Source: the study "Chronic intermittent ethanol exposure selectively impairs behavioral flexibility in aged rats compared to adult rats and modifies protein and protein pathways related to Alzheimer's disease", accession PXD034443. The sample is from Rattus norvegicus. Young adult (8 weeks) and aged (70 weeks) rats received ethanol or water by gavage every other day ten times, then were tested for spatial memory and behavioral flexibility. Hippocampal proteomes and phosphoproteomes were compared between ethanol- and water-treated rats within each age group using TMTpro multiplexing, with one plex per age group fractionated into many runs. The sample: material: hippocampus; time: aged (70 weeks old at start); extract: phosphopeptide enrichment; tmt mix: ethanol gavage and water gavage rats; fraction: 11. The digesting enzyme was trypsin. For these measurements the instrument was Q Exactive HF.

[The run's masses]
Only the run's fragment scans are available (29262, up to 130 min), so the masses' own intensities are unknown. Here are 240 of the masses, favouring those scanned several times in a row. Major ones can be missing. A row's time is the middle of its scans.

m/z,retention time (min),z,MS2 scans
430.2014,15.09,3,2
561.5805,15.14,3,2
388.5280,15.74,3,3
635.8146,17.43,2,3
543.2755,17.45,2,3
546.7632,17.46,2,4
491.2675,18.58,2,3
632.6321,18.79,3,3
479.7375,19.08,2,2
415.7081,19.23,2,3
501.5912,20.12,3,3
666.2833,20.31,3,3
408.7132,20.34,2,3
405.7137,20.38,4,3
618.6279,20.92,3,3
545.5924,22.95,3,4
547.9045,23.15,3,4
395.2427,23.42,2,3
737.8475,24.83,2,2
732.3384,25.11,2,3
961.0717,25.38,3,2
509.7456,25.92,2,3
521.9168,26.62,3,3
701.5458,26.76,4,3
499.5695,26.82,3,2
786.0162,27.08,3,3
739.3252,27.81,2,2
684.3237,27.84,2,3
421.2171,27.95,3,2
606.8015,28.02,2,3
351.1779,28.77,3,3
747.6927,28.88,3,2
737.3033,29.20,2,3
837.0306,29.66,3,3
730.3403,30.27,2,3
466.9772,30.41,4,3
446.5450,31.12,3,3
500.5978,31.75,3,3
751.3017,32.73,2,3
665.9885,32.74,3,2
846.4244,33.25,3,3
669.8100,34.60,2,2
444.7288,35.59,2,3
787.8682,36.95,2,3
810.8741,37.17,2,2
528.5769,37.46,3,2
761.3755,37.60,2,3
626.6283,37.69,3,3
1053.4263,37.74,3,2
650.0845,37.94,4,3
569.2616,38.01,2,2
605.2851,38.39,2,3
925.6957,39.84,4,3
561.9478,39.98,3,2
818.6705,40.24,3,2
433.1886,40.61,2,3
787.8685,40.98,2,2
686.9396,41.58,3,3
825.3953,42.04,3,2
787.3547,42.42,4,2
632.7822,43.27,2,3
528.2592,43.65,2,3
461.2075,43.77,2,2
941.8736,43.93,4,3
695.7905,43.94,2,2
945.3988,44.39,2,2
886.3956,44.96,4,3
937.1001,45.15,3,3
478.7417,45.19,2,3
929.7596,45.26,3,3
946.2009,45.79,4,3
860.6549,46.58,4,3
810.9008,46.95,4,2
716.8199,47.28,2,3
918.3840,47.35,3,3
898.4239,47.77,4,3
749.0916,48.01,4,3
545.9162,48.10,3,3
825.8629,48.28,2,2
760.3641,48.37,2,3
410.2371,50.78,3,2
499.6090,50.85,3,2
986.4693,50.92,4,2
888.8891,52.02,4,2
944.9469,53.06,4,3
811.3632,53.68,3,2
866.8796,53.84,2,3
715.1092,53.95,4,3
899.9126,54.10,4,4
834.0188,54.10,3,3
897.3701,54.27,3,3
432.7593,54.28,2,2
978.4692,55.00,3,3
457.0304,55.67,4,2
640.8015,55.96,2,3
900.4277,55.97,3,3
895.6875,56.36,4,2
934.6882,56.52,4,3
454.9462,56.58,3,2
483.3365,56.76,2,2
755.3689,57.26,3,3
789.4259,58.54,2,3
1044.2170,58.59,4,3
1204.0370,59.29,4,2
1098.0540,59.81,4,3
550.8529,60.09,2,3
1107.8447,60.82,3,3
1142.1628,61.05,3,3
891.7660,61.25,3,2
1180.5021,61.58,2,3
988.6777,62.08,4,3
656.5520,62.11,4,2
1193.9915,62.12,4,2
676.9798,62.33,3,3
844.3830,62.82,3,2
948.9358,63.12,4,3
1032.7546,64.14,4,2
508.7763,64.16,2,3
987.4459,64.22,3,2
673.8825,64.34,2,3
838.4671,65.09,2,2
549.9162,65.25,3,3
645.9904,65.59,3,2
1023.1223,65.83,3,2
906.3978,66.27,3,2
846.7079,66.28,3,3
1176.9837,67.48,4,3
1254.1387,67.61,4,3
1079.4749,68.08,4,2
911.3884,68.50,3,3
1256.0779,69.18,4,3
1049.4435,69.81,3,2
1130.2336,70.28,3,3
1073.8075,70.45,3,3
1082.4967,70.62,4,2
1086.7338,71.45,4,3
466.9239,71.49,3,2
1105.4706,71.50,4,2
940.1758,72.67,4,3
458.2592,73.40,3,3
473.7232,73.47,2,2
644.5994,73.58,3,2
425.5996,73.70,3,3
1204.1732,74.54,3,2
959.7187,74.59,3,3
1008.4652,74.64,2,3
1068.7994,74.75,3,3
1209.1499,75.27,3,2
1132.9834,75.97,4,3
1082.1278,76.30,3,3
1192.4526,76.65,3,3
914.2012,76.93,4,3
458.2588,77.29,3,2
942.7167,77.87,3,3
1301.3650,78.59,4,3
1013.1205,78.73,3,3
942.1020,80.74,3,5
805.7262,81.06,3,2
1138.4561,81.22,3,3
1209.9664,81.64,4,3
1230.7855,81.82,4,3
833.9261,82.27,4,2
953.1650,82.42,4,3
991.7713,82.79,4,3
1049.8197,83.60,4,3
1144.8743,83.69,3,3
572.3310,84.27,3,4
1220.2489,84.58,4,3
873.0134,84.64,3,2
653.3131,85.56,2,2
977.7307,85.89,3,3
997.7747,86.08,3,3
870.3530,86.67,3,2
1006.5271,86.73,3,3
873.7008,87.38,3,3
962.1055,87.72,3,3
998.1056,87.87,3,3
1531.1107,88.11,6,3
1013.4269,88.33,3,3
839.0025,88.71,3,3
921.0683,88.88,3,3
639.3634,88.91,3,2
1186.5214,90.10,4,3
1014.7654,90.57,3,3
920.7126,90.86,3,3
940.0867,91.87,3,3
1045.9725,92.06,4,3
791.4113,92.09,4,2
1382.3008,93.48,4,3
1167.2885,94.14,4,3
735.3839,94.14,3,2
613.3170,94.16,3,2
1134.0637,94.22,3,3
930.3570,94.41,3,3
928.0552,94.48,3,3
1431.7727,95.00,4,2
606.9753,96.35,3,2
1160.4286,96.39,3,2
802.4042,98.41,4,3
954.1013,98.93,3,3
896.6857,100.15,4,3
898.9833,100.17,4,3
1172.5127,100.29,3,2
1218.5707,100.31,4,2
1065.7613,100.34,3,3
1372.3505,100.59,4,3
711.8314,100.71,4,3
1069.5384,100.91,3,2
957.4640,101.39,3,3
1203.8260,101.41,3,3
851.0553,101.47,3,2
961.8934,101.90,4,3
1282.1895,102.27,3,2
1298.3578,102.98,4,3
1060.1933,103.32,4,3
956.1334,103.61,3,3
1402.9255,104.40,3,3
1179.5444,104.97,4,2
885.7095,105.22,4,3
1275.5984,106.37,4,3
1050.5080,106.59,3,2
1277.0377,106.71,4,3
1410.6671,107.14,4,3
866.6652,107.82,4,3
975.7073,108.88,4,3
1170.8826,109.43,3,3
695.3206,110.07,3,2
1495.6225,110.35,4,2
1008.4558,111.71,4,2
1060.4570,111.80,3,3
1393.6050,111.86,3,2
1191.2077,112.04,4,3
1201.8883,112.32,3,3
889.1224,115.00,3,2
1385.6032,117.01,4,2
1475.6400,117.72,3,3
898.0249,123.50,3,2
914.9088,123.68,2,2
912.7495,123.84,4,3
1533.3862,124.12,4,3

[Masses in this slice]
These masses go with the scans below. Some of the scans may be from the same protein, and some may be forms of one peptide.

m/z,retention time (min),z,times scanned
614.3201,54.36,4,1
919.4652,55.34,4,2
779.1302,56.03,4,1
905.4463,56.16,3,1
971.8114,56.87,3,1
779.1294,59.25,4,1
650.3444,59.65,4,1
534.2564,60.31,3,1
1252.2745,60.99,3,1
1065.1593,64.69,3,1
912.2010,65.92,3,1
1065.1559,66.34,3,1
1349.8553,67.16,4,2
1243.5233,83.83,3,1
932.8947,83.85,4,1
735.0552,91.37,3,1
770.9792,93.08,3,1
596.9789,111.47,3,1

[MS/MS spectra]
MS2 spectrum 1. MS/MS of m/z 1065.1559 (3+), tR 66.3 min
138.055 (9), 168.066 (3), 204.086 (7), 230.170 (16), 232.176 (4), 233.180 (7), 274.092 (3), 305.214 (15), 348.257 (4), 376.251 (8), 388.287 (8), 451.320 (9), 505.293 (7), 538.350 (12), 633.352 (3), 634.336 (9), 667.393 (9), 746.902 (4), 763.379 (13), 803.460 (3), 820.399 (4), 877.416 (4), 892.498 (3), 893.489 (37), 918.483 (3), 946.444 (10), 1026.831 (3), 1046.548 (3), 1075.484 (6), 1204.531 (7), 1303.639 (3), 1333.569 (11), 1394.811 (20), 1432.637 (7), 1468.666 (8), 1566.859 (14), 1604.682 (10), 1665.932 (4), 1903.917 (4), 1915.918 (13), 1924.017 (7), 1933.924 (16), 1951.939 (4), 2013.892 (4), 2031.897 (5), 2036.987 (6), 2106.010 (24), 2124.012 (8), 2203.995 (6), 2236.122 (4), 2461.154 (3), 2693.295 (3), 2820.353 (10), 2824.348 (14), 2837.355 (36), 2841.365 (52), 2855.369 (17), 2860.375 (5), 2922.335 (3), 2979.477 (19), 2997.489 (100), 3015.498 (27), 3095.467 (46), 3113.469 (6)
Fragment matches: y1 +K[+304.2071] = 451.320 | y2 +S = 538.350 | y3 +E = 667.393 | y5 +PQ = 892.498 | b1 +[+304.2071]-A = 376.251 | b2 +E = 505.293 | b3 +E = 634.336 | b4 +E = 763.379 | b5 +G = 820.399 | b6 +G = 877.416 | b7-H3PO4 = 946.444 | b8-H3PO4 = 1075.484 | b9-H3PO4 = 1204.531 | b10-H3PO4 = 1333.569 | b11-H3PO4 = 1432.637 | b13-H3PO4 = 1604.682 | b14-H3PO4 = 2036.987 | b15-H3PO4 = 2203.995 | a1 = 348.257 | intact tag = 305.214
Putative peptide: [+304.2071]-AEEEGGS[+79.9663]EEEVGDK[+304.2071]S[+79.9663]PQESK[+304.2071]
Confidence in the match: secure, 99%

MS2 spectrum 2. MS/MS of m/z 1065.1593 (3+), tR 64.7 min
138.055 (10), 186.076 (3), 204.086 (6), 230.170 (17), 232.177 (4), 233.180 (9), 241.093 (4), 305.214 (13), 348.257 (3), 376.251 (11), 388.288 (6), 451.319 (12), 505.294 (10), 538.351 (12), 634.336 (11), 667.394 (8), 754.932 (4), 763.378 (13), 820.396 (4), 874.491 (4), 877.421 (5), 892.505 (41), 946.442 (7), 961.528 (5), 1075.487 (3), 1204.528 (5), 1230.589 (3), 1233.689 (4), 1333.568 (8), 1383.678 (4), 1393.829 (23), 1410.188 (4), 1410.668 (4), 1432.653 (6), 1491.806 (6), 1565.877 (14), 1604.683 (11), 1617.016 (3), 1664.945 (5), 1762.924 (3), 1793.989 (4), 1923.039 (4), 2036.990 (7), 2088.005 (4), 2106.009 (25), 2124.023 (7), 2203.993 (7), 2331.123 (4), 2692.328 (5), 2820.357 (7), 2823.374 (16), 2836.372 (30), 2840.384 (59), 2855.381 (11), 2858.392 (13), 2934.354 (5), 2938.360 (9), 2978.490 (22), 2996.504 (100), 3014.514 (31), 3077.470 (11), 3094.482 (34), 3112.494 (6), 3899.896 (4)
The same precursor as scan 1, but 2 min earlier. Shared peaks include scan 1's b3, b4, b5, b6, y1, y2, y3 and y5.
Fragment matches: y1 +K[+304.2071] = 451.319 | y2 +S = 538.351 | y3 +E = 667.394 | y5 +PQ = 892.505 | y7 +K[+304.2071]S[+79.9663] = 1491.806 | y10 +VGD = 1762.924 | b1 +[+304.2071]-A = 376.251 | b2 +E = 505.294 | b3 +E = 634.336 | b4 +E = 763.378 | b5 +G = 820.396 | b6 +G = 877.421 | y5-H2O = 874.491 | y6-H3PO4 = 961.528 | y7-H3PO4 = 1393.829 | y8-H3PO4++ = 754.932 | y9-H3PO4 = 1565.877 | y10-H3PO4 = 1664.945 | y11-H3PO4 = 1793.989 | y12-H3PO4 = 1923.039 | b7-H3PO4 = 946.442 | b8-H3PO4 = 1075.487 | b9-H3PO4 = 1204.528 | b10-H3PO4 = 1333.568 | b13-H3PO4 = 1604.683 | b14-H3PO4 = 2036.990 | b15-H3PO4 = 2203.993 | a1 = 348.257 | intact tag = 305.214
Putative peptide: [+304.2071]-AEEEGGS[+79.9663]EEEVGDK[+304.2071]S[+79.9663]PQESK[+304.2071]
Confidence in the match: secure, 99%

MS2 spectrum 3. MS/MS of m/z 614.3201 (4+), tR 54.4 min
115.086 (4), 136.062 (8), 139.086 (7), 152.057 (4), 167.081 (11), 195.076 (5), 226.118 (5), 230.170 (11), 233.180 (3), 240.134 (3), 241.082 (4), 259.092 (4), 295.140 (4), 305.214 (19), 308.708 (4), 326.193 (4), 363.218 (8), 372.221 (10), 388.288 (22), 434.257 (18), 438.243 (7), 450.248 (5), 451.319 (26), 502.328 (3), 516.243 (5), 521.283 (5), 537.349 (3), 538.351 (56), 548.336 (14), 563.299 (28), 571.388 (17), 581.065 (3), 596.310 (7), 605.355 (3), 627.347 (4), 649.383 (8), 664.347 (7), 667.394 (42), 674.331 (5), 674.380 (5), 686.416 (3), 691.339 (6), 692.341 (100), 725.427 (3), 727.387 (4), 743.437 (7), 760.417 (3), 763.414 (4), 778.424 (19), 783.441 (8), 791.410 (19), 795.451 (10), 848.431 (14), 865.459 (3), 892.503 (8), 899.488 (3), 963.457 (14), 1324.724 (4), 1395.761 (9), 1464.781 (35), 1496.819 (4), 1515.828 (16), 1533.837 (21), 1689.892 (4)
Relative to scan 1, this peptide measures about 739.19 Da lighter. The peaks in common include that scan's y1, y2, y3 and y5.
Fragment matches: y1 +K[+304.2071] = 451.319 | y2 +S = 538.351 | y3 +E = 667.394 | y4 +Q = 795.451 | y5 +P = 892.503 | b1 +[+304.2071]-E = 434.257 | b2 +E = 563.299 | b3 +E = 692.341 | b4 +V = 791.410 | b5 +G = 848.431 | b6 +D = 963.457 | b7 +K[+304.2071] = 1395.761 | y3-H2O = 649.383 | y4-NH3 = 778.424 | y5-NH3++ = 438.243 | y9-H3PO4++ = 783.441 | b8-H3PO4 = 1464.781 | b10-H3PO4 = 1689.892 | a3 = 664.347 | a4 = 763.414 | int. PQ = 226.118 | int. EE-H2O = 241.082 | int. EE = 259.092 | int. DK[+304.2071] = 548.336 | int. GDK[+304.2071] = 605.355 | intact tag = 305.214
Putative peptide: [+304.2071]-EEEVGDK[+304.2071]S[+79.9663]PQESK[+304.2071]
Confidence in the match: secure, 99%

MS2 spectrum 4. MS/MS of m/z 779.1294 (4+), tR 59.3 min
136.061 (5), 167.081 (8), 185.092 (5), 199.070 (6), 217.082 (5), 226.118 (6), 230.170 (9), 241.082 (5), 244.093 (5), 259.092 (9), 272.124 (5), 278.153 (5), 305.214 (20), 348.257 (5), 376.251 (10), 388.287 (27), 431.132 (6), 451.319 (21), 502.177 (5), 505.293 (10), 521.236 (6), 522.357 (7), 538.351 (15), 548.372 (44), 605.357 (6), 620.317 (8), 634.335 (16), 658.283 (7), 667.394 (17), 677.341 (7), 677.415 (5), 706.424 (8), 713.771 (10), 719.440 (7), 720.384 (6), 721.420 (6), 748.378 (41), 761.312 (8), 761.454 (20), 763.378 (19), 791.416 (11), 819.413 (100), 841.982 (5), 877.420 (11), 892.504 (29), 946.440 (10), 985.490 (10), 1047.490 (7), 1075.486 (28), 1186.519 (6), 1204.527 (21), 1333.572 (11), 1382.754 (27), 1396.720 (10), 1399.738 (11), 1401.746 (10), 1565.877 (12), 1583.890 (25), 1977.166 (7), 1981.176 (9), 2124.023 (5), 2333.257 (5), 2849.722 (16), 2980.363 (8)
Compared with scan 1, the neutral mass is about 79.96 Da lighter. The peaks in common include scan 1's b2, b3, b4, b6, y1, y2, y3 and y5.
Fragment matches: y1 +K[+304.2071] = 451.319 | y2 +S = 538.351 | y3 +E = 667.394 | y5 +PQ = 892.504 | y7++ +K[+304.2071]S = 706.424 | y9 +GD = 1583.890 | y10++ +V = 841.982 | b1 +[+304.2071]-A = 376.251 | b2 +E = 505.293 | b3 +E = 634.335 | b4 +E = 763.378 | b6 +GG = 877.420 | y9-H2O = 1565.877 | b7-H3PO4 = 946.440 | b8-H3PO4 = 1075.486 | b9-H3PO4 = 1204.527 | b10-H3PO4 = 1333.572 | b15-H3PO4 = 2124.023 | a1 = 348.257 | int. EGG = 244.093 | int. VGD = 272.124 | int. GDK[+304.2071] = 605.357 | intact tag = 305.214
Putative peptide: [+304.2071]-AEEEGGS[+79.9663]EEEVGDK[+304.2071]SPQESK[+304.2071]
Confidence in the match: secure, 99%

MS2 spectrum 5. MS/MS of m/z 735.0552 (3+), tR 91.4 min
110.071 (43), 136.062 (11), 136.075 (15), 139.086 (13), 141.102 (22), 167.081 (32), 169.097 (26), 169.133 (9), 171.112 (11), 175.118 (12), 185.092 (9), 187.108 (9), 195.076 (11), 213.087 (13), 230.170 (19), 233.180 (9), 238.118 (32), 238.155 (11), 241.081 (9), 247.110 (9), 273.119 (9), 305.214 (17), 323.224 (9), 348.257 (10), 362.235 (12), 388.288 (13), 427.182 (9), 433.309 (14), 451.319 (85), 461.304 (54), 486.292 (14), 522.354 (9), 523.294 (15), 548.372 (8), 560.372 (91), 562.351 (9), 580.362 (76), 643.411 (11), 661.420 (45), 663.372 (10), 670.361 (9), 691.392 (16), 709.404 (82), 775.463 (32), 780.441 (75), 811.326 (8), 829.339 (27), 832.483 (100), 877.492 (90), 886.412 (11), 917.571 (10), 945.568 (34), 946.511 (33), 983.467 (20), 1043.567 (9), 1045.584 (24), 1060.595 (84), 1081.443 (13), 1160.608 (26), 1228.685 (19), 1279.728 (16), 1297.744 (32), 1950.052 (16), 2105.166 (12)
Fragment matches: y1 +K[+304.2071] = 451.319 | y2 +E = 580.362 | y3 +E = 709.404 | y4 +A = 780.441 | y5 +P = 877.492 | b1 +[+304.2071]-G = 362.235 | b2 +V = 461.304 | b3 +V = 560.372 | b4 +T = 661.420 | b5 +N = 775.463 | b6 +G = 832.483 | b7 +L = 945.568 | b8 +D = 1060.595 | y2-H2O = 562.351 | y3-H2O = 691.392 | y6-H3PO4 = 946.511 | y7-H3PO4 = 1045.584 | y7-H3PO4++ = 523.294 | y8-H3PO4 = 1160.608 | b4-H2O = 643.411 | b8-NH3 = 1043.567 | b10-H3PO4 = 1228.685 | a2 = 433.309 | a7 = 917.571 | int. PA-CO = 141.102 | int. PA = 169.097 | int. GL = 171.112 | int. TNG = 273.119 | int. PAEE = 427.182 | intact tag = 305.214
Putative peptide: [+304.2071]-GVVTNGLDVS[+79.9663]PAEEK[+304.2071]
Confidence in the match: secure, 99%

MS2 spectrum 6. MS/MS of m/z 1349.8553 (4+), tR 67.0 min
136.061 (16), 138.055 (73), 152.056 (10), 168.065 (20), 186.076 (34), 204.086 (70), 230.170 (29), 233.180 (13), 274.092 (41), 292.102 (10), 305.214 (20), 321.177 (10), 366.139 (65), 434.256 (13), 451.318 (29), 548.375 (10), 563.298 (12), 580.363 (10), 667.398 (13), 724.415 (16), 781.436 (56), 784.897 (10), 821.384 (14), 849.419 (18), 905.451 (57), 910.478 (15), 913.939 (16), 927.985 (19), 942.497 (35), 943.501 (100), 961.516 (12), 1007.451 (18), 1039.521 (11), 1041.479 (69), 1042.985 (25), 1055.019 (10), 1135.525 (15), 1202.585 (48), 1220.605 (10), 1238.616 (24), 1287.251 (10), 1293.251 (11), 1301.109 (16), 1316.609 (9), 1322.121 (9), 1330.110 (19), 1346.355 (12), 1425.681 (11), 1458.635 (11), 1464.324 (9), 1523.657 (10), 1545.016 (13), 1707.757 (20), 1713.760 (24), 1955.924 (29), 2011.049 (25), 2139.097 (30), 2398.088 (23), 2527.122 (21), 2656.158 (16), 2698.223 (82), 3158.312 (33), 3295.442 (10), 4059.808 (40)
Fragment matches: y1 +K[+304.2071] = 451.318 | y2 +E = 580.363 | y3 +S = 667.398 | y4 +G = 724.415 | y5 +G = 781.436 | y6 +E = 910.478 | y7 +E = 1039.521 | y9 +QA = 1238.616 | y14++ = 1055.019 | b1 +[+304.2071]-E = 434.256 | b2 +E = 563.298 | b4 +EE = 821.384 | b6 +GE = 1007.451 | b8++ +K[+304.2071]E = 784.897 | b9++ +E = 849.419 | b10++ +E = 913.939 | b11 +E = 1955.924 | b12++ +E = 1042.985 | b14++ +GQ = 1135.525 | y9-H2O = 1220.605 | y12-H3PO4++ = 927.985 | y14-H3PO4 = 2011.049 | intact tag = 305.214
Putative peptide: [+304.2071]-EEEEGEK[+304.2071]EEEEEGQEEEEEEDEGVK[+304.2071]S[+79.9663]DQAEEGGSEK[+304.2071]
Confidence in the match: secure, 99%

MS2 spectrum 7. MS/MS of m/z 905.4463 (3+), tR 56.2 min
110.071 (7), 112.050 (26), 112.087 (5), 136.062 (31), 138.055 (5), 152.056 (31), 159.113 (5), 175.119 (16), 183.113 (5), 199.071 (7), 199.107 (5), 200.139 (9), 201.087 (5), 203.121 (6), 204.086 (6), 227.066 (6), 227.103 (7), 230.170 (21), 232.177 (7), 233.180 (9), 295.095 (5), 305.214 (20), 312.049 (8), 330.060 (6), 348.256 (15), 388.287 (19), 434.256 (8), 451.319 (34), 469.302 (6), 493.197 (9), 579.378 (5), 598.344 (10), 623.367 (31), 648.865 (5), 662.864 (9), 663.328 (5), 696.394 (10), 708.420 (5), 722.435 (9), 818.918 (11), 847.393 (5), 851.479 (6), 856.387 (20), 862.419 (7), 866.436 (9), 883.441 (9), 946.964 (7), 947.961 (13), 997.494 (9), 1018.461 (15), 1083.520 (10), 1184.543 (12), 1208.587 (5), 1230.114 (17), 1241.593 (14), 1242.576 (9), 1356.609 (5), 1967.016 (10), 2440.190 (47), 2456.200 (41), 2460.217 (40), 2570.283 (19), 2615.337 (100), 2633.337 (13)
Fragment matches: y1 +K[+304.2071] = 451.319 | y3 +GD = 623.367 | y4 +V = 722.435 | y5 +E = 851.479 | b1 +[+304.2071]-E = 434.256 | b3++ +K[+304.2071]A = 469.302 | b5++ +EE = 598.344 | b6++ +E = 662.864 | b10-H3PO4++ = 818.918 | b11-H3PO4++ = 883.441 | b12-H3PO4++ = 947.961 | b13-H3PO4++ = 997.494 | b15-H3PO4++ = 1083.520 | intact tag = 305.214
Putative peptide: [+304.2071]-EK[+304.2071]AEEEGGS[+79.9663]EEEVGDK[+304.2071]
Confidence in the match: secure, 99%

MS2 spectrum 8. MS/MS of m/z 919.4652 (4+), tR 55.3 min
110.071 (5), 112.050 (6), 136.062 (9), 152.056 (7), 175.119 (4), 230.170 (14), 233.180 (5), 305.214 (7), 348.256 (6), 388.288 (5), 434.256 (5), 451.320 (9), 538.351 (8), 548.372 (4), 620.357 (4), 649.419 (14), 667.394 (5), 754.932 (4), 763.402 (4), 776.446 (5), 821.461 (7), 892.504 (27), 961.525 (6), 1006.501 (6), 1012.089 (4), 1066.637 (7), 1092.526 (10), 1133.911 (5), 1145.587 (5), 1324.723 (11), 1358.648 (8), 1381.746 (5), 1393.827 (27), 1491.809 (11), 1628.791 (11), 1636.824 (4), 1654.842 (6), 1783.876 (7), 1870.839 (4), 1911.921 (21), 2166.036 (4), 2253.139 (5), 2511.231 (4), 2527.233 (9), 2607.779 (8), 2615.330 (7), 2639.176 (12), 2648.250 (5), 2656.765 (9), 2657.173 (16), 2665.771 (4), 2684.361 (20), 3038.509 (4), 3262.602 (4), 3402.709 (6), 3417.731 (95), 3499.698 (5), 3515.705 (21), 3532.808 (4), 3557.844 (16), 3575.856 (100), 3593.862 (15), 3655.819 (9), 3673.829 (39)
Against scan 2, this peptide measures about 481.38 Da heavier. The peaks in common include that scan's y1, y2, y3, y5 and y7.
Fragment matches: y1 +K[+304.2071] = 451.320 | y2 +S = 538.351 | y3 +E = 667.394 | y5 +PQ = 892.504 | y7 +K[+304.2071]S[+79.9663] = 1491.809 | b1 +[+304.2071]-E = 434.256 | b4 +K[+304.2071]AE = 1066.637 | b6 +EE = 1324.723 | b7 +G = 1381.746 | b9++ +GS = 763.402 | b10 +E = 1654.842 | b11 +E = 1783.876 | b13++ +EV = 1006.501 | b15++ +GD = 1092.526 | y6-H3PO4 = 961.525 | y7-H3PO4 = 1393.827 | y8-H3PO4++ = 754.932 | y16-H3PO4 = 2253.139 | y18-H3PO4 = 2511.231 | b10-H2O = 1636.824 | b15-H2O = 2166.036 | intact tag = 305.214
Putative peptide: [+304.2071]-EK[+304.2071]AEEEGGSEEEVGDK[+304.2071]S[+79.9663]PQESK[+304.2071]
Confidence in the match: secure, 99%

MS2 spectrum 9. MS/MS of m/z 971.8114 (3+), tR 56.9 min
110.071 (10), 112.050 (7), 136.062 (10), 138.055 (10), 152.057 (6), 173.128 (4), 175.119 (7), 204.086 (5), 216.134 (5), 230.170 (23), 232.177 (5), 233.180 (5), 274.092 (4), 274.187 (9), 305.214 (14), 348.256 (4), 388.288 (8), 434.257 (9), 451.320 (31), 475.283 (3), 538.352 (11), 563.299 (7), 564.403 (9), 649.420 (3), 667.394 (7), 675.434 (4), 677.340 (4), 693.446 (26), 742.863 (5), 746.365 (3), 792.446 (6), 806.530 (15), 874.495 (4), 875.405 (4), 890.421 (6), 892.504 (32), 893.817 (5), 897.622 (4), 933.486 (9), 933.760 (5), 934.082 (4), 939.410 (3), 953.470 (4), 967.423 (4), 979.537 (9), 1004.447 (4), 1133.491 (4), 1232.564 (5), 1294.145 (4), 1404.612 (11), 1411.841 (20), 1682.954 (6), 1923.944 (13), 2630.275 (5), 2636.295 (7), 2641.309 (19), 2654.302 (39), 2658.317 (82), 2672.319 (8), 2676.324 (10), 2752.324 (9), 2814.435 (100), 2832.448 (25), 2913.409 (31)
Against scan 4, the neutral mass is about 200.08 Da lighter. Shared peaks include that scan's y1, y2, y3 and y5. Moved by the same mass: scan 4's b3 to 434.257 (b1 here), b4 to 563.299 (b2 here), b6 to 677.340 (b4 here).
Fragment matches: y1 +K[+304.2071] = 451.320 | y2 +S = 538.352 | y3 +E = 667.394 | y5 +PQ = 892.504 | y6 +S = 979.537 | y7 +K[+304.2071] = 1411.841 | y9++ +GD = 792.446 | y10 +V = 1682.954 | b1 +[+304.2071]-E = 434.257 | b2 +E = 563.299 | b4 +GG = 677.340 | y5-H2O = 874.495 | b5-H3PO4 = 746.365 | b6-H3PO4 = 875.405 | b7-H3PO4 = 1004.447 | b8-H3PO4 = 1133.491 | b9-H3PO4 = 1232.564 | b11-H3PO4 = 1404.612 | b13-H3PO4 = 1923.944 | precursor = 2913.409 | intact tag = 305.214
Putative peptide: [+304.2071]-EEGGS[+79.9663]EEEVGDK[+304.2071]SPQESK[+304.2071]
Confidence in the match: secure, 99%

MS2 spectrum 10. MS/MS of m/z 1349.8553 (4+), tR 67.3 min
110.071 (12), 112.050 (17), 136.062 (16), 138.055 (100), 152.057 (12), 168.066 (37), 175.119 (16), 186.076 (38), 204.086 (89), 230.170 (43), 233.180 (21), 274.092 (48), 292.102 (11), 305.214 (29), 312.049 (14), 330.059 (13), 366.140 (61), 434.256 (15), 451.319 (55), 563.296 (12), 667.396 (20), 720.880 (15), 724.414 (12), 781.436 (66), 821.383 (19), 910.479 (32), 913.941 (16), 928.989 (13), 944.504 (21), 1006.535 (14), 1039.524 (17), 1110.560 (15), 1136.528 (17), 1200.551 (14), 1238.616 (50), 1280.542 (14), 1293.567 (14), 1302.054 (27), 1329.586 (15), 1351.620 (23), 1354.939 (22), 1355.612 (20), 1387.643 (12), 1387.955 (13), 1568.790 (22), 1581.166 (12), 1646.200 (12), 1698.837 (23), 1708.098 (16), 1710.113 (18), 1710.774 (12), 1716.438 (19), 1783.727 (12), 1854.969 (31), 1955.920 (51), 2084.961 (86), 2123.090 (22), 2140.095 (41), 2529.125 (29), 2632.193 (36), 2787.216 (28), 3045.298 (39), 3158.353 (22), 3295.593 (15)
The same precursor as scan 6 and at about the same time. Shared peaks include scan 6's b11, y1, y3, y4, y5, y6, y7 and y9.
Fragment matches: y1 +K[+304.2071] = 451.319 | y3 +SE = 667.396 | y4 +G = 724.414 | y5 +G = 781.436 | y6 +E = 910.479 | y7 +E = 1039.524 | y8 +A = 1110.560 | y9 +Q = 1238.616 | b1 +[+304.2071]-E = 434.256 | b2 +E = 563.296 | b4 +EE = 821.383 | b8 = 1568.790 | b10++ +EE = 913.941 | b11 +E = 1955.920 | b12 +E = 2084.961 | y12-H3PO4 = 1854.969 | y15-H3PO4 = 2140.095 | intact tag = 305.214
Putative peptide: [+304.2071]-EEEEGEK[+304.2071]EEEEEGQEEEEEEDEGVK[+304.2071]S[+79.9663]DQAEEGGSEK[+304.2071]
Confidence in the match: probable, 90%

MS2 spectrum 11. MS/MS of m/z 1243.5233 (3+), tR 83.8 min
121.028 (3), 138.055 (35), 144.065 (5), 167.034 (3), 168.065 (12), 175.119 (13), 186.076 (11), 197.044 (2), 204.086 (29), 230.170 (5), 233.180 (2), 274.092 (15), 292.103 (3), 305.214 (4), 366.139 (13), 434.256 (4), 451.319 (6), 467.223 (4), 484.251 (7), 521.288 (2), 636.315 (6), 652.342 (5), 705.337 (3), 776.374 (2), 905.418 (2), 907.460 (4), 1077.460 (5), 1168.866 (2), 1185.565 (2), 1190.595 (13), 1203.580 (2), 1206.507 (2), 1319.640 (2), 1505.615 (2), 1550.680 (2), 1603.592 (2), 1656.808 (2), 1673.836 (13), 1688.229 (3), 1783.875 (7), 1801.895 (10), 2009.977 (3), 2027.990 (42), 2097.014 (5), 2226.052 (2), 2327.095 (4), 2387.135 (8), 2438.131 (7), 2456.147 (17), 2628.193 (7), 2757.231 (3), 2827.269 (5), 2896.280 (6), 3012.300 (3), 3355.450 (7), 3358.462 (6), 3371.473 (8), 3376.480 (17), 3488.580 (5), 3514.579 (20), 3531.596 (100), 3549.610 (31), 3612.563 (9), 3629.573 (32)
Fragment matches: y1 +R = 175.119 | y4 +PPD = 484.251 | y6 +PA = 652.342 | y9 +GPT = 907.460 | y11 +PW = 1190.595 | y12 +E = 1319.640 | y15 +PTR = 1673.836 | y16 +Q = 1801.895 | y18 +PE = 2027.990 | b1 +[+304.2071]-E = 434.256 | b2 +S = 521.288 | b3 +D = 636.315 | y4-NH3 = 467.223 | y15-NH3 = 1656.808 | y16-H2O = 1783.875 | y18-H2O = 2009.977 | y19-H3PO4 = 2097.014 | y20-H3PO4 = 2226.052 | y21-H3PO4 = 2327.095 | y22-H3PO4 = 2456.147 | y24-H3PO4 = 2628.193 | y25-H3PO4 = 2757.231 | b4-H3PO4 = 705.337 | b5-H3PO4 = 776.374 | b6-H3PO4 = 905.418 | b8-H3PO4 = 1077.460 | b9-H3PO4 = 1206.507 | b12-H3PO4 = 1603.592 | intact tag = 305.214
Putative peptide: [+304.2071]-ESDS[+79.9663]AEGDETES[+79.9663]PEQPTREPWGPTPAPPDR
Confidence in the match: secure, 98%

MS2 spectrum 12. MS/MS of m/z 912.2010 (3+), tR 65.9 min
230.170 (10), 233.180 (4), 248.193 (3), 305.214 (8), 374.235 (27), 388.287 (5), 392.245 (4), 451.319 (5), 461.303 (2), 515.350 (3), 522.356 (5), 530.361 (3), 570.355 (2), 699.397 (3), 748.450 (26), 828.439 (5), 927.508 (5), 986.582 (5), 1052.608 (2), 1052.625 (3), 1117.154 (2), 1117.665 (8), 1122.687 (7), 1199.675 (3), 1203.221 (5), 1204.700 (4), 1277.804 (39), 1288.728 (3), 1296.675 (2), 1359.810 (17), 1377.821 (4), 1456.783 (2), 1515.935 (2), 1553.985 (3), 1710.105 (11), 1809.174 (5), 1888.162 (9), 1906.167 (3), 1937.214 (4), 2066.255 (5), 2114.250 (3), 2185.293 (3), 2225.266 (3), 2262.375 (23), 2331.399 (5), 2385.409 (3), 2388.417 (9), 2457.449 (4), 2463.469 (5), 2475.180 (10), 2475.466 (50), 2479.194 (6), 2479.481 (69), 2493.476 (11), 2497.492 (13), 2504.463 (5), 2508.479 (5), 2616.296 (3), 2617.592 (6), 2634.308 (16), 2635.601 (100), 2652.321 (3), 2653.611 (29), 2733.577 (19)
Fragment matches: y1 +K[+304.2071] = 451.319 | y2 +A = 522.356 | y4 +PE = 748.450 | y6 +PK[+304.2071] = 1277.804 | y7 +K[+304.2071] = 1710.105 | y8 +V = 1809.174 | b3-H3PO4 = 570.355 | b4-H3PO4 = 699.397 | b5-H3PO4 = 828.439 | b6-H3PO4 = 927.508 | b7-H3PO4 = 1359.810 | intact tag = 305.214
Putative peptide: [+304.2071]-S[+79.9663]PVEEVK[+304.2071]PK[+304.2071]PEAK[+304.2071]
Confidence in the match: secure, 99%

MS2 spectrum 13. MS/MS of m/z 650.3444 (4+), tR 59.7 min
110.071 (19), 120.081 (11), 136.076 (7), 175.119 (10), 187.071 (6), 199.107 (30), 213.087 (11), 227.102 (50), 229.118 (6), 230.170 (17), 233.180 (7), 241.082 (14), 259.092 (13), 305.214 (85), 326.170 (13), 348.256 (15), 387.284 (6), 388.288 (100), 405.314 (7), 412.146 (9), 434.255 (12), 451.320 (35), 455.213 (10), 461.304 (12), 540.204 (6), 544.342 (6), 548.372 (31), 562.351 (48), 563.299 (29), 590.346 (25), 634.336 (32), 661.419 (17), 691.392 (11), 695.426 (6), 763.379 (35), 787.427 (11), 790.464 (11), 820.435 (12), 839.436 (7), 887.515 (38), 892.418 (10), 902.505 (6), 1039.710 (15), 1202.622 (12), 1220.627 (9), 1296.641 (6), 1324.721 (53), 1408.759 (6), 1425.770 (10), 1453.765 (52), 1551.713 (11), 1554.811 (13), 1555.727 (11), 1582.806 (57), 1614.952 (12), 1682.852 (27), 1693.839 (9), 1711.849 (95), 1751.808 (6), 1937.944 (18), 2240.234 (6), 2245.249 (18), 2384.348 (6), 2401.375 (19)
Fragment matches: y1 +K[+304.2071] = 451.320 | y2 +E[-18.0106] = 562.351 | y3 +V = 661.419 | y4 +E = 790.464 | y5 +P = 887.515 | b1 +[+304.2071]-E = 434.255 | b2 +E = 563.299 | b3 +A = 634.336 | b4 +E = 763.379 | b5 +E = 892.418 | b6 +K[+304.2071] = 1324.721 | b7 +E = 1453.765 | b8 +E = 1582.806 | b9 +E = 1711.849 | b11 +PE = 1937.944 | y2-H2O = 544.342 | b9-H2O = 1693.839 | a7 = 1425.770 | a8 = 1554.811 | int. EP-CO = 199.107 | int. EP = 227.102 | int. EV = 229.118 | int. EE-H2O = 241.082 | int. EE = 259.092 | int. PEV = 326.170 | int. EPEV = 455.213 | int. EEK[+304.2071] = 691.392 | int. EEK[+304.2071]E = 820.435 | intact tag = 305.214
Putative peptide: [+304.2071]-EEAEEK[+304.2071]EEEPEVE[-18.0106]K[+304.2071]
Confidence in the match: probable, 90%

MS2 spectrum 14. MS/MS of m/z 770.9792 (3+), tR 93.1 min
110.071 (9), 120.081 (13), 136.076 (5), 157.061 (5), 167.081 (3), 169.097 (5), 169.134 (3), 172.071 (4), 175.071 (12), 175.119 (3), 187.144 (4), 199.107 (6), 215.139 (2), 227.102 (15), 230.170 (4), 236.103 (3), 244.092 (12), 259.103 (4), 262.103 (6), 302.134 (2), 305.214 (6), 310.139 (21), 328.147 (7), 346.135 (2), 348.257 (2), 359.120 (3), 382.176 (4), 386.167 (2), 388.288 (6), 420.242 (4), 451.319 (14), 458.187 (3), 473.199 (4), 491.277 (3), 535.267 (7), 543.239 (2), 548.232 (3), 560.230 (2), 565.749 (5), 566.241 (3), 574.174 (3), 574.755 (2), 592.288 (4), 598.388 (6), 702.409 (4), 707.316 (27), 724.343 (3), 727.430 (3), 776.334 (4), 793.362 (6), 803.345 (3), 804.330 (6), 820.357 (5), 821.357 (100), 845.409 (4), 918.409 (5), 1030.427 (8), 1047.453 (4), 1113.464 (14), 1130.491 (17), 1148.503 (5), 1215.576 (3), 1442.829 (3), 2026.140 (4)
Fragment matches: y5 = 574.174 | b1 +[+304.2071]-D = 420.242 | b2 +D = 535.267 | b3 +G = 592.288 | b4 +D = 707.316 | b5 +N = 821.357 | b6 +P = 918.409 | b7 +E = 1047.453 | b8 +T = 1148.503 | y2-H3PO4 = 175.071 | y3-H3PO4 = 262.103 | b5-H2O = 803.345 | b5-NH3 = 804.330 | b7-NH3 = 1030.427 | b8-H2O = 1130.491 | a5 = 793.362 | int. GN = 172.071 | int. TI-CO = 187.144 | int. PE-CO = 199.107 | int. TI = 215.139 | int. PE = 227.102 | int. SGN = 259.103 | int. VN[+0.9840]S = 302.134 | int. PET-H2O = 310.139 | int. PET = 328.147 | int. SSGN = 346.135 | int. GNVN[+0.9840] = 386.167 | intact tag = 305.214
Putative peptide: [+304.2071]-DDGDNPETIMSSGNVN[+0.9840]SS[+79.9663]S
Confidence in the match: favoured, 70%
Alternative assignments: [+304.2071]-DDGDNPETIMSSGN[+0.9840]VNSS[+79.9663]S - outside chance, 15%

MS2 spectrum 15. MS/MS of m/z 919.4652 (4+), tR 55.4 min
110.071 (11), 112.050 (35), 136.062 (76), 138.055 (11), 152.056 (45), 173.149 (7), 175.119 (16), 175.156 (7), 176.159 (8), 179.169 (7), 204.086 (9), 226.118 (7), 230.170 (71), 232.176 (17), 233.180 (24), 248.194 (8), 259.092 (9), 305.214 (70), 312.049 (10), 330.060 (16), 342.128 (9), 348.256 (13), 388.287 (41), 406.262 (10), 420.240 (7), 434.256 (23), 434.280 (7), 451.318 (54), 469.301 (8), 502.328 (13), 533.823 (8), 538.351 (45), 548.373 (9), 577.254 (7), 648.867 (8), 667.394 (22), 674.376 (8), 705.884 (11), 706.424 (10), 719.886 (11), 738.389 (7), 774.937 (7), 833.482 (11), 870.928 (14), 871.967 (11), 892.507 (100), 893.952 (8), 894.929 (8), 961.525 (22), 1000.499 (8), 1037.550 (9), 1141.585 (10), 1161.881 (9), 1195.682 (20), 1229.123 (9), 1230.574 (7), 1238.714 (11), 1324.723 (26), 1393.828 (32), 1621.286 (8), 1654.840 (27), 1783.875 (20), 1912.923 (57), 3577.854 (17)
Same precursor as scan 8 and at about the same time. Recurring here: that scan's b1, b6, b10, b11, y1, y2, y3 and y5.
Fragment matches: y1 +K[+304.2071] = 451.318 | y2 +S = 538.351 | y3 +E = 667.394 | y5 +PQ = 892.507 | y21++ = 1621.286 | b1 +[+304.2071]-E = 434.256 | b3++ +K[+304.2071]A = 469.301 | b4++ +E = 533.823 | b5 +E = 1195.682 | b6 +E = 1324.723 | b8++ +GG = 719.886 | b10 +SE = 1654.840 | b11 +E = 1783.875 | b12 +E = 1912.923 | y6-H3PO4 = 961.525 | y7-H3PO4 = 1393.828 | a1 = 406.262 | intact tag = 305.214
Putative peptide: [+304.2071]-EK[+304.2071]AEEEGGSEEEVGDK[+304.2071]S[+79.9663]PQESK[+304.2071]
Confidence in the match: secure, 99%

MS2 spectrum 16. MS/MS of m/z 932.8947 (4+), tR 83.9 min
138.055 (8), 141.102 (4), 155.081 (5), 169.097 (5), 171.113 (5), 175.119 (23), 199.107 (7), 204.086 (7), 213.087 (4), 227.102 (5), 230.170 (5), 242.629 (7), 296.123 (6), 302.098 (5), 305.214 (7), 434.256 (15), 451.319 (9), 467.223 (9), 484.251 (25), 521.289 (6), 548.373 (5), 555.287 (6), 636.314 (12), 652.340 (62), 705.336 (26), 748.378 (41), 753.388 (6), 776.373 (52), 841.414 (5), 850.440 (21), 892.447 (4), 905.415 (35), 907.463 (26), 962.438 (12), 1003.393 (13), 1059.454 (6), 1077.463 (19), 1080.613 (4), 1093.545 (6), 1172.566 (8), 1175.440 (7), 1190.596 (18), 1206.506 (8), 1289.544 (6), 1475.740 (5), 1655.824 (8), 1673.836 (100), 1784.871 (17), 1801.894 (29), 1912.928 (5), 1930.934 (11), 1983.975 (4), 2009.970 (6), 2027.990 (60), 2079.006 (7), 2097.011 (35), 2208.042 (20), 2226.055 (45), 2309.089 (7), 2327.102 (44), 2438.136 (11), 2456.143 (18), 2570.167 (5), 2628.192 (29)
Same neutral mass as scan 11, in a different charge state and at about the same time. The peaks in common include scan 11's y1, y4, y6, y9, y11, y15, y16 and y18.
Fragment matches: y1 +R = 175.119 | y4 +PPD = 484.251 | y4++ = 242.629 | y5 +A = 555.287 | y6 +P = 652.340 | y7 +T = 753.388 | y8 +P = 850.440 | y9 +G = 907.463 | y10 +W = 1093.545 | y11 +P = 1190.596 | y13 +RE = 1475.740 | y15 +PT = 1673.836 | y16 +Q = 1801.894 | y17 +E = 1930.934 | y18 +P = 2027.990 | b1 +[+304.2071]-E = 434.256 | b2 +S = 521.289 | b3 +D = 636.314 | b6 +S[+79.9663]AE = 1003.393 | b8 +GD = 1175.440 | y4-NH3 = 467.223 | y15-H2O = 1655.824 | y16-NH3 = 1784.871 | y16-H2O++ = 892.447 | y17-H2O = 1912.928 | y18-H2O = 2009.970 | y19-H3PO4 = 2097.011 | y20-H3PO4 = 2226.055 | y21-H3PO4 = 2327.102 | y22-H3PO4 = 2456.143 | y24-H3PO4 = 2628.192 | b4-H3PO4 = 705.336 | b5-H3PO4 = 776.373 | b6-H3PO4 = 905.415 | b7-H3PO4 = 962.438 | b8-H3PO4 = 1077.463 | b9-H3PO4 = 1206.506 | int. PA-CO = 141.102 | int. GP = 155.081 | int. PA = 169.097 | int. PT-CO = 171.113 | int. PT = 199.107 | int. PD = 213.087 | int. PE = 227.102 | int. EGD = 302.098 | intact tag = 305.214
Putative peptide: [+304.2071]-ESDS[+79.9663]AEGDETES[+79.9663]PEQPTREPWGPTPAPPDR
Confidence in the match: secure, 98%

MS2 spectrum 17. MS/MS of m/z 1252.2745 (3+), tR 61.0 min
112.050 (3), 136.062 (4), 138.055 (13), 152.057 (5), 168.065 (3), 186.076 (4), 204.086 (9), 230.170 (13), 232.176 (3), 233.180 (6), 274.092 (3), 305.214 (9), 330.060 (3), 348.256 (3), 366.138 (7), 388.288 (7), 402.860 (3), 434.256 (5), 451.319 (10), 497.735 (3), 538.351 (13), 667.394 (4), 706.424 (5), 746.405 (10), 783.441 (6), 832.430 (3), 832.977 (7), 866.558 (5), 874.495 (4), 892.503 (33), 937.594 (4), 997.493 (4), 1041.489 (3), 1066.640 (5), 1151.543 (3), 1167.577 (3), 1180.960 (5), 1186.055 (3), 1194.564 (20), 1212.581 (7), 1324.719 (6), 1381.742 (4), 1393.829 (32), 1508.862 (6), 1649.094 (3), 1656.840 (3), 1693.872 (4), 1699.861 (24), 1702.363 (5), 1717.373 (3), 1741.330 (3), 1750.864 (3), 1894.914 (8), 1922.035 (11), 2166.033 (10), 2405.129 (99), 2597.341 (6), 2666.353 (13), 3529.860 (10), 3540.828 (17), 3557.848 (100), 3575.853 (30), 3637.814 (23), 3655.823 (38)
Compared with scan 8, the neutral mass is about 79.97 Da heavier. Shared peaks include scan 8's b1, b4, b6, b7, y1, y2, y3 and y5.
Fragment matches: y1 +K[+304.2071] = 451.319 | y2 +S = 538.351 | y3 +E = 667.394 | y5 +PQ = 892.503 | y7++ +K[+304.2071]S[+79.9663] = 746.405 | y9++ +GD = 832.430 | b1 +[+304.2071]-E = 434.256 | b2 +K[+304.2071] = 866.558 | b3 +A = 937.594 | b4 +E = 1066.640 | b6 +EE = 1324.719 | b7 +G = 1381.742 | y5-H2O = 874.495 | y6-H2O = 1041.489 | y7-H3PO4 = 1393.829 | y8-H3PO4 = 1508.862 | y9-H3PO4++ = 783.441 | y10-H3PO4++ = 832.977 | b12-H3PO4 = 1894.914 | b13-H3PO4++ = 997.493 | b15-H3PO4 = 2166.033 | intact tag = 305.214
Putative peptide: [+304.2071]-EK[+304.2071]AEEEGGS[+79.9663]EEEVGDK[+304.2071]S[+79.9663]PQESK[+304.2071]
Confidence in the match: secure, 99%

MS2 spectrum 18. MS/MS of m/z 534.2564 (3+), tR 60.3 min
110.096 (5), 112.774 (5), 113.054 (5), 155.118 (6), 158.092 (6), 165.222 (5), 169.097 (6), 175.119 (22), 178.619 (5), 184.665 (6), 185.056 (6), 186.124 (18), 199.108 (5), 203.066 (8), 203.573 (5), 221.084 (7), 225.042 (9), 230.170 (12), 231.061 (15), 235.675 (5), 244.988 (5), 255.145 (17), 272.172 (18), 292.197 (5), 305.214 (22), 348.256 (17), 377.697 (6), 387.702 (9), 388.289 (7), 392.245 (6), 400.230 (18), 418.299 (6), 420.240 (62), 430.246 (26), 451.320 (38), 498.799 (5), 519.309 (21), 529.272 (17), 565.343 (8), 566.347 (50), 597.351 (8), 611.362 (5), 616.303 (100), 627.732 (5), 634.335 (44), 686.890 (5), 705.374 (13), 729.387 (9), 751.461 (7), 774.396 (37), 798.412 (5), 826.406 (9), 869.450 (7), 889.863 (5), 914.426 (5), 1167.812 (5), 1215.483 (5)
Fragment matches: y1 +R = 175.119 | y2 +P = 272.172 | y3 +Q = 400.230 | y4 +E = 529.272 | y5 +S = 616.303 | y6 +L = 729.387 | b1 +[+304.2071]-D = 420.240 | b2 +V = 519.309 | b3 +D = 634.335 | b4 +A = 705.374 | y1-NH3 = 158.092 | y2-NH3 = 255.145 | y7-H3PO4 = 798.412 | y8-H3PO4 = 869.450 | b5-H3PO4 = 774.396 | a1 = 392.245 | intact tag = 305.214
Putative peptide: [+304.2071]-DVDAS[+79.9663]LSEQPR
Confidence in the match: secure, 99%

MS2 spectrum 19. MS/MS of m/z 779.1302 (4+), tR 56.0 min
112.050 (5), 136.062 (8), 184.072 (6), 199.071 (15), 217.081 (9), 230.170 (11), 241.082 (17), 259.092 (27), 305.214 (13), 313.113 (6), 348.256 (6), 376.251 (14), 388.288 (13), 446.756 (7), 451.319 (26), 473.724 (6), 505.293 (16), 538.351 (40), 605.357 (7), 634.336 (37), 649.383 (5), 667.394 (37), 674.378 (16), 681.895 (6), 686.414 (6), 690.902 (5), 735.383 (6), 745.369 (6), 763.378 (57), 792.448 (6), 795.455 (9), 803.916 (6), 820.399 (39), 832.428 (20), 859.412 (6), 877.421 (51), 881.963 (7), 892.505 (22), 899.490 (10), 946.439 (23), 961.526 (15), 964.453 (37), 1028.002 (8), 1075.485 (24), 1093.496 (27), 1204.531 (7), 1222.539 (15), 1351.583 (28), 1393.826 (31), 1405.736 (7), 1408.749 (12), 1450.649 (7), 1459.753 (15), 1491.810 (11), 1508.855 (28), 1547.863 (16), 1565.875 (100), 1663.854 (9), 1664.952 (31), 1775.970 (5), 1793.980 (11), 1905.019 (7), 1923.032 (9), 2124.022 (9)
Same precursor as scan 4, but 3 min earlier. A modification may sit on another residue here, which would move the fragments between the two sites. Shared peaks include that scan's b2, b3, b4, b6, y1, y2, y3 and y5.
Fragment matches: y1 +K[+304.2071] = 451.319 | y2 +S = 538.351 | y3 +E = 667.394 | y4 +Q = 795.455 | y5 +P = 892.505 | y5++ = 446.756 | y7 +K[+304.2071]S[+79.9663] = 1491.810 | y8++ +D = 803.916 | y9 +G = 1663.854 | y9++ = 832.428 | y10++ +V = 881.963 | b1 +[+304.2071]-A = 376.251 | b2 +E = 505.293 | b3 +E = 634.336 | b4 +E = 763.378 | b5 +G = 820.399 | b6 +G = 877.421 | b7 +S = 964.453 | b8 +E = 1093.496 | b9 +E = 1222.539 | b10 +E = 1351.583 | b11 +V = 1450.649 | b14++ +GDK[+304.2071] = 1028.002 | y3-H2O = 649.383 | y6-H3PO4 = 961.526 | y7-H3PO4 = 1393.826 | y8-H3PO4 = 1508.855 | y9-H3PO4 = 1565.875 | y10-H3PO4 = 1664.952 | y11-H3PO4 = 1793.980 | y12-H3PO4 = 1923.032 | b4-H2O = 745.369 | b6-H2O = 859.412 | b7-H2O = 946.439 | b8-H2O = 1075.485 | b9-H2O = 1204.531 | b15-H3PO4 = 2124.022 | a1 = 348.256 | a4 = 735.383 | int. SE-H2O = 199.071 | int. SE = 217.081 | int. EE-H2O = 241.082 | int. EE = 259.092 | int. GDK[+304.2071] = 605.357 | intact tag = 305.214
Putative peptide: [+304.2071]-AEEEGGSEEEVGDK[+304.2071]S[+79.9663]PQESK[+304.2071]
Confidence in the match: secure, 99%

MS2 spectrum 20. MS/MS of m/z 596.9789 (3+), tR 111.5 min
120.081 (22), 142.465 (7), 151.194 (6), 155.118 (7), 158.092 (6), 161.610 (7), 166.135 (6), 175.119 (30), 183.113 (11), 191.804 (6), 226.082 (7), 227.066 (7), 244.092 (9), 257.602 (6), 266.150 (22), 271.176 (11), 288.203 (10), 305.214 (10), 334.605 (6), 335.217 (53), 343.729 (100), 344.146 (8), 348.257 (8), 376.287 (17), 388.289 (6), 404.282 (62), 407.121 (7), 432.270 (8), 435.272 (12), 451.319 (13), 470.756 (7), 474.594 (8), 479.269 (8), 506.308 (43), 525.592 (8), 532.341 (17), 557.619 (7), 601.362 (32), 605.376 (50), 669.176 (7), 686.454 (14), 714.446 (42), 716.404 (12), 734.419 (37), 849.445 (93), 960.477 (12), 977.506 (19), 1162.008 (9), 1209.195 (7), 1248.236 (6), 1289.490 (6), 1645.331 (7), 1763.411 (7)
Fragment matches: y1 +R = 175.119 | y2 +L = 288.203 | y3 +F = 435.272 | y4 +A = 506.308 | y5 +V = 605.376 | y6 +E = 734.419 | y7 +D = 849.445 | y8 +Q = 977.506 | b1 +[+304.2071]-V = 404.282 | b2 +Q = 532.341 | y1-NH3 = 158.092 | y2-NH3 = 271.176 | y6-H2O = 716.404 | y8-NH3 = 960.477 | b3-H3PO4 = 601.362 | b4-H3PO4 = 714.446 | a1 = 376.287 | int. QD = 244.092 | int. DEV = 344.146 | imm F = 120.081 | intact tag = 305.214
Putative peptide: [+304.2071]-VQS[+79.9663]LQDEVAFLR
Confidence in the match: secure, 99%

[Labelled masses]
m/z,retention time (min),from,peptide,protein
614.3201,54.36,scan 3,[+304.2071]-EEEVGDK[+304.2071]S[+79.9663]PQESK[+304.2071],Nefm
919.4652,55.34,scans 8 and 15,[+304.2071]-EK[+304.2071]AEEEGGSEEEVGDK[+304.2071]S[+79.9663]PQESK[+304.2071],Nefm
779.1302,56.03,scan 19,[+304.2071]-AEEEGGSEEEVGDK[+304.2071]S[+79.9663]PQESK[+304.2071],Nefm
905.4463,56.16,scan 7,[+304.2071]-EK[+304.2071]AEEEGGS[+79.9663]EEEVGDK[+304.2071],Nefm
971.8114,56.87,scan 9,[+304.2071]-EEGGS[+79.9663]EEEVGDK[+304.2071]SPQESK[+304.2071],Nefm
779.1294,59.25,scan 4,[+304.2071]-AEEEGGS[+79.9663]EEEVGDK[+304.2071]SPQESK[+304.2071],Nefm
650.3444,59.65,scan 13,[+304.2071]-EEAEEK[+304.2071]EEEPEVE[-18.0106]K[+304.2071],Nefm
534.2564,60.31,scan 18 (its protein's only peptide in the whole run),[+304.2071]-DVDAS[+79.9663]LSEQPR,Sppl2b (rests on one peptide)
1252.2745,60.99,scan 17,[+304.2071]-EK[+304.2071]AEEEGGS[+79.9663]EEEVGDK[+304.2071]S[+79.9663]PQESK[+304.2071],Nefm
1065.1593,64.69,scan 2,[+304.2071]-AEEEGGS[+79.9663]EEEVGDK[+304.2071]S[+79.9663]PQESK[+304.2071],Nefm
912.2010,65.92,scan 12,[+304.2071]-S[+79.9663]PVEEVK[+304.2071]PK[+304.2071]PEAK[+304.2071],Nefm
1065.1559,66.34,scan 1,[+304.2071]-AEEEGGS[+79.9663]EEEVGDK[+304.2071]S[+79.9663]PQESK[+304.2071],Nefm
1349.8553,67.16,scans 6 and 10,[+304.2071]-EEEEGEK[+304.2071]EEEEEGQEEEEEEDEGVK[+304.2071]S[+79.9663]DQAEEGGSEK[+304.2071],Nefm
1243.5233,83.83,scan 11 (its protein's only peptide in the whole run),[+304.2071]-ESDS[+79.9663]AEGDETES[+79.9663]PEQPTREPWGPTPAPPDR,Dennd1a (rests on one peptide)
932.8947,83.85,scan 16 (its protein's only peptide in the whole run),[+304.2071]-ESDS[+79.9663]AEGDETES[+79.9663]PEQPTREPWGPTPAPPDR,Dennd1a (rests on one peptide)
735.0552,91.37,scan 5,[+304.2071]-GVVTNGLDVS[+79.9663]PAEEK[+304.2071],Nefm
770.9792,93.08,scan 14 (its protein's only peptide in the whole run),[+304.2071]-DDGDNPETIMSSGNVN[+0.9840]SS[+79.9663]S (uncertain),S1pr1 (rests on one peptide)
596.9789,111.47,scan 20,[+304.2071]-VQS[+79.9663]LQDEVAFLR,Nefm

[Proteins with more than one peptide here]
- Scans 1, 2, 3, 4, 5, 6, 7, 8, 9, 10, 12, 13, 15, 17, 19 and 20: 10 peptides of Neurofilament medium polypeptide (Nefm, P12839). These scans cover residues 223-234, 489-502, 512-547, 609-621, 705-726 and 758-772 of its 846 residues.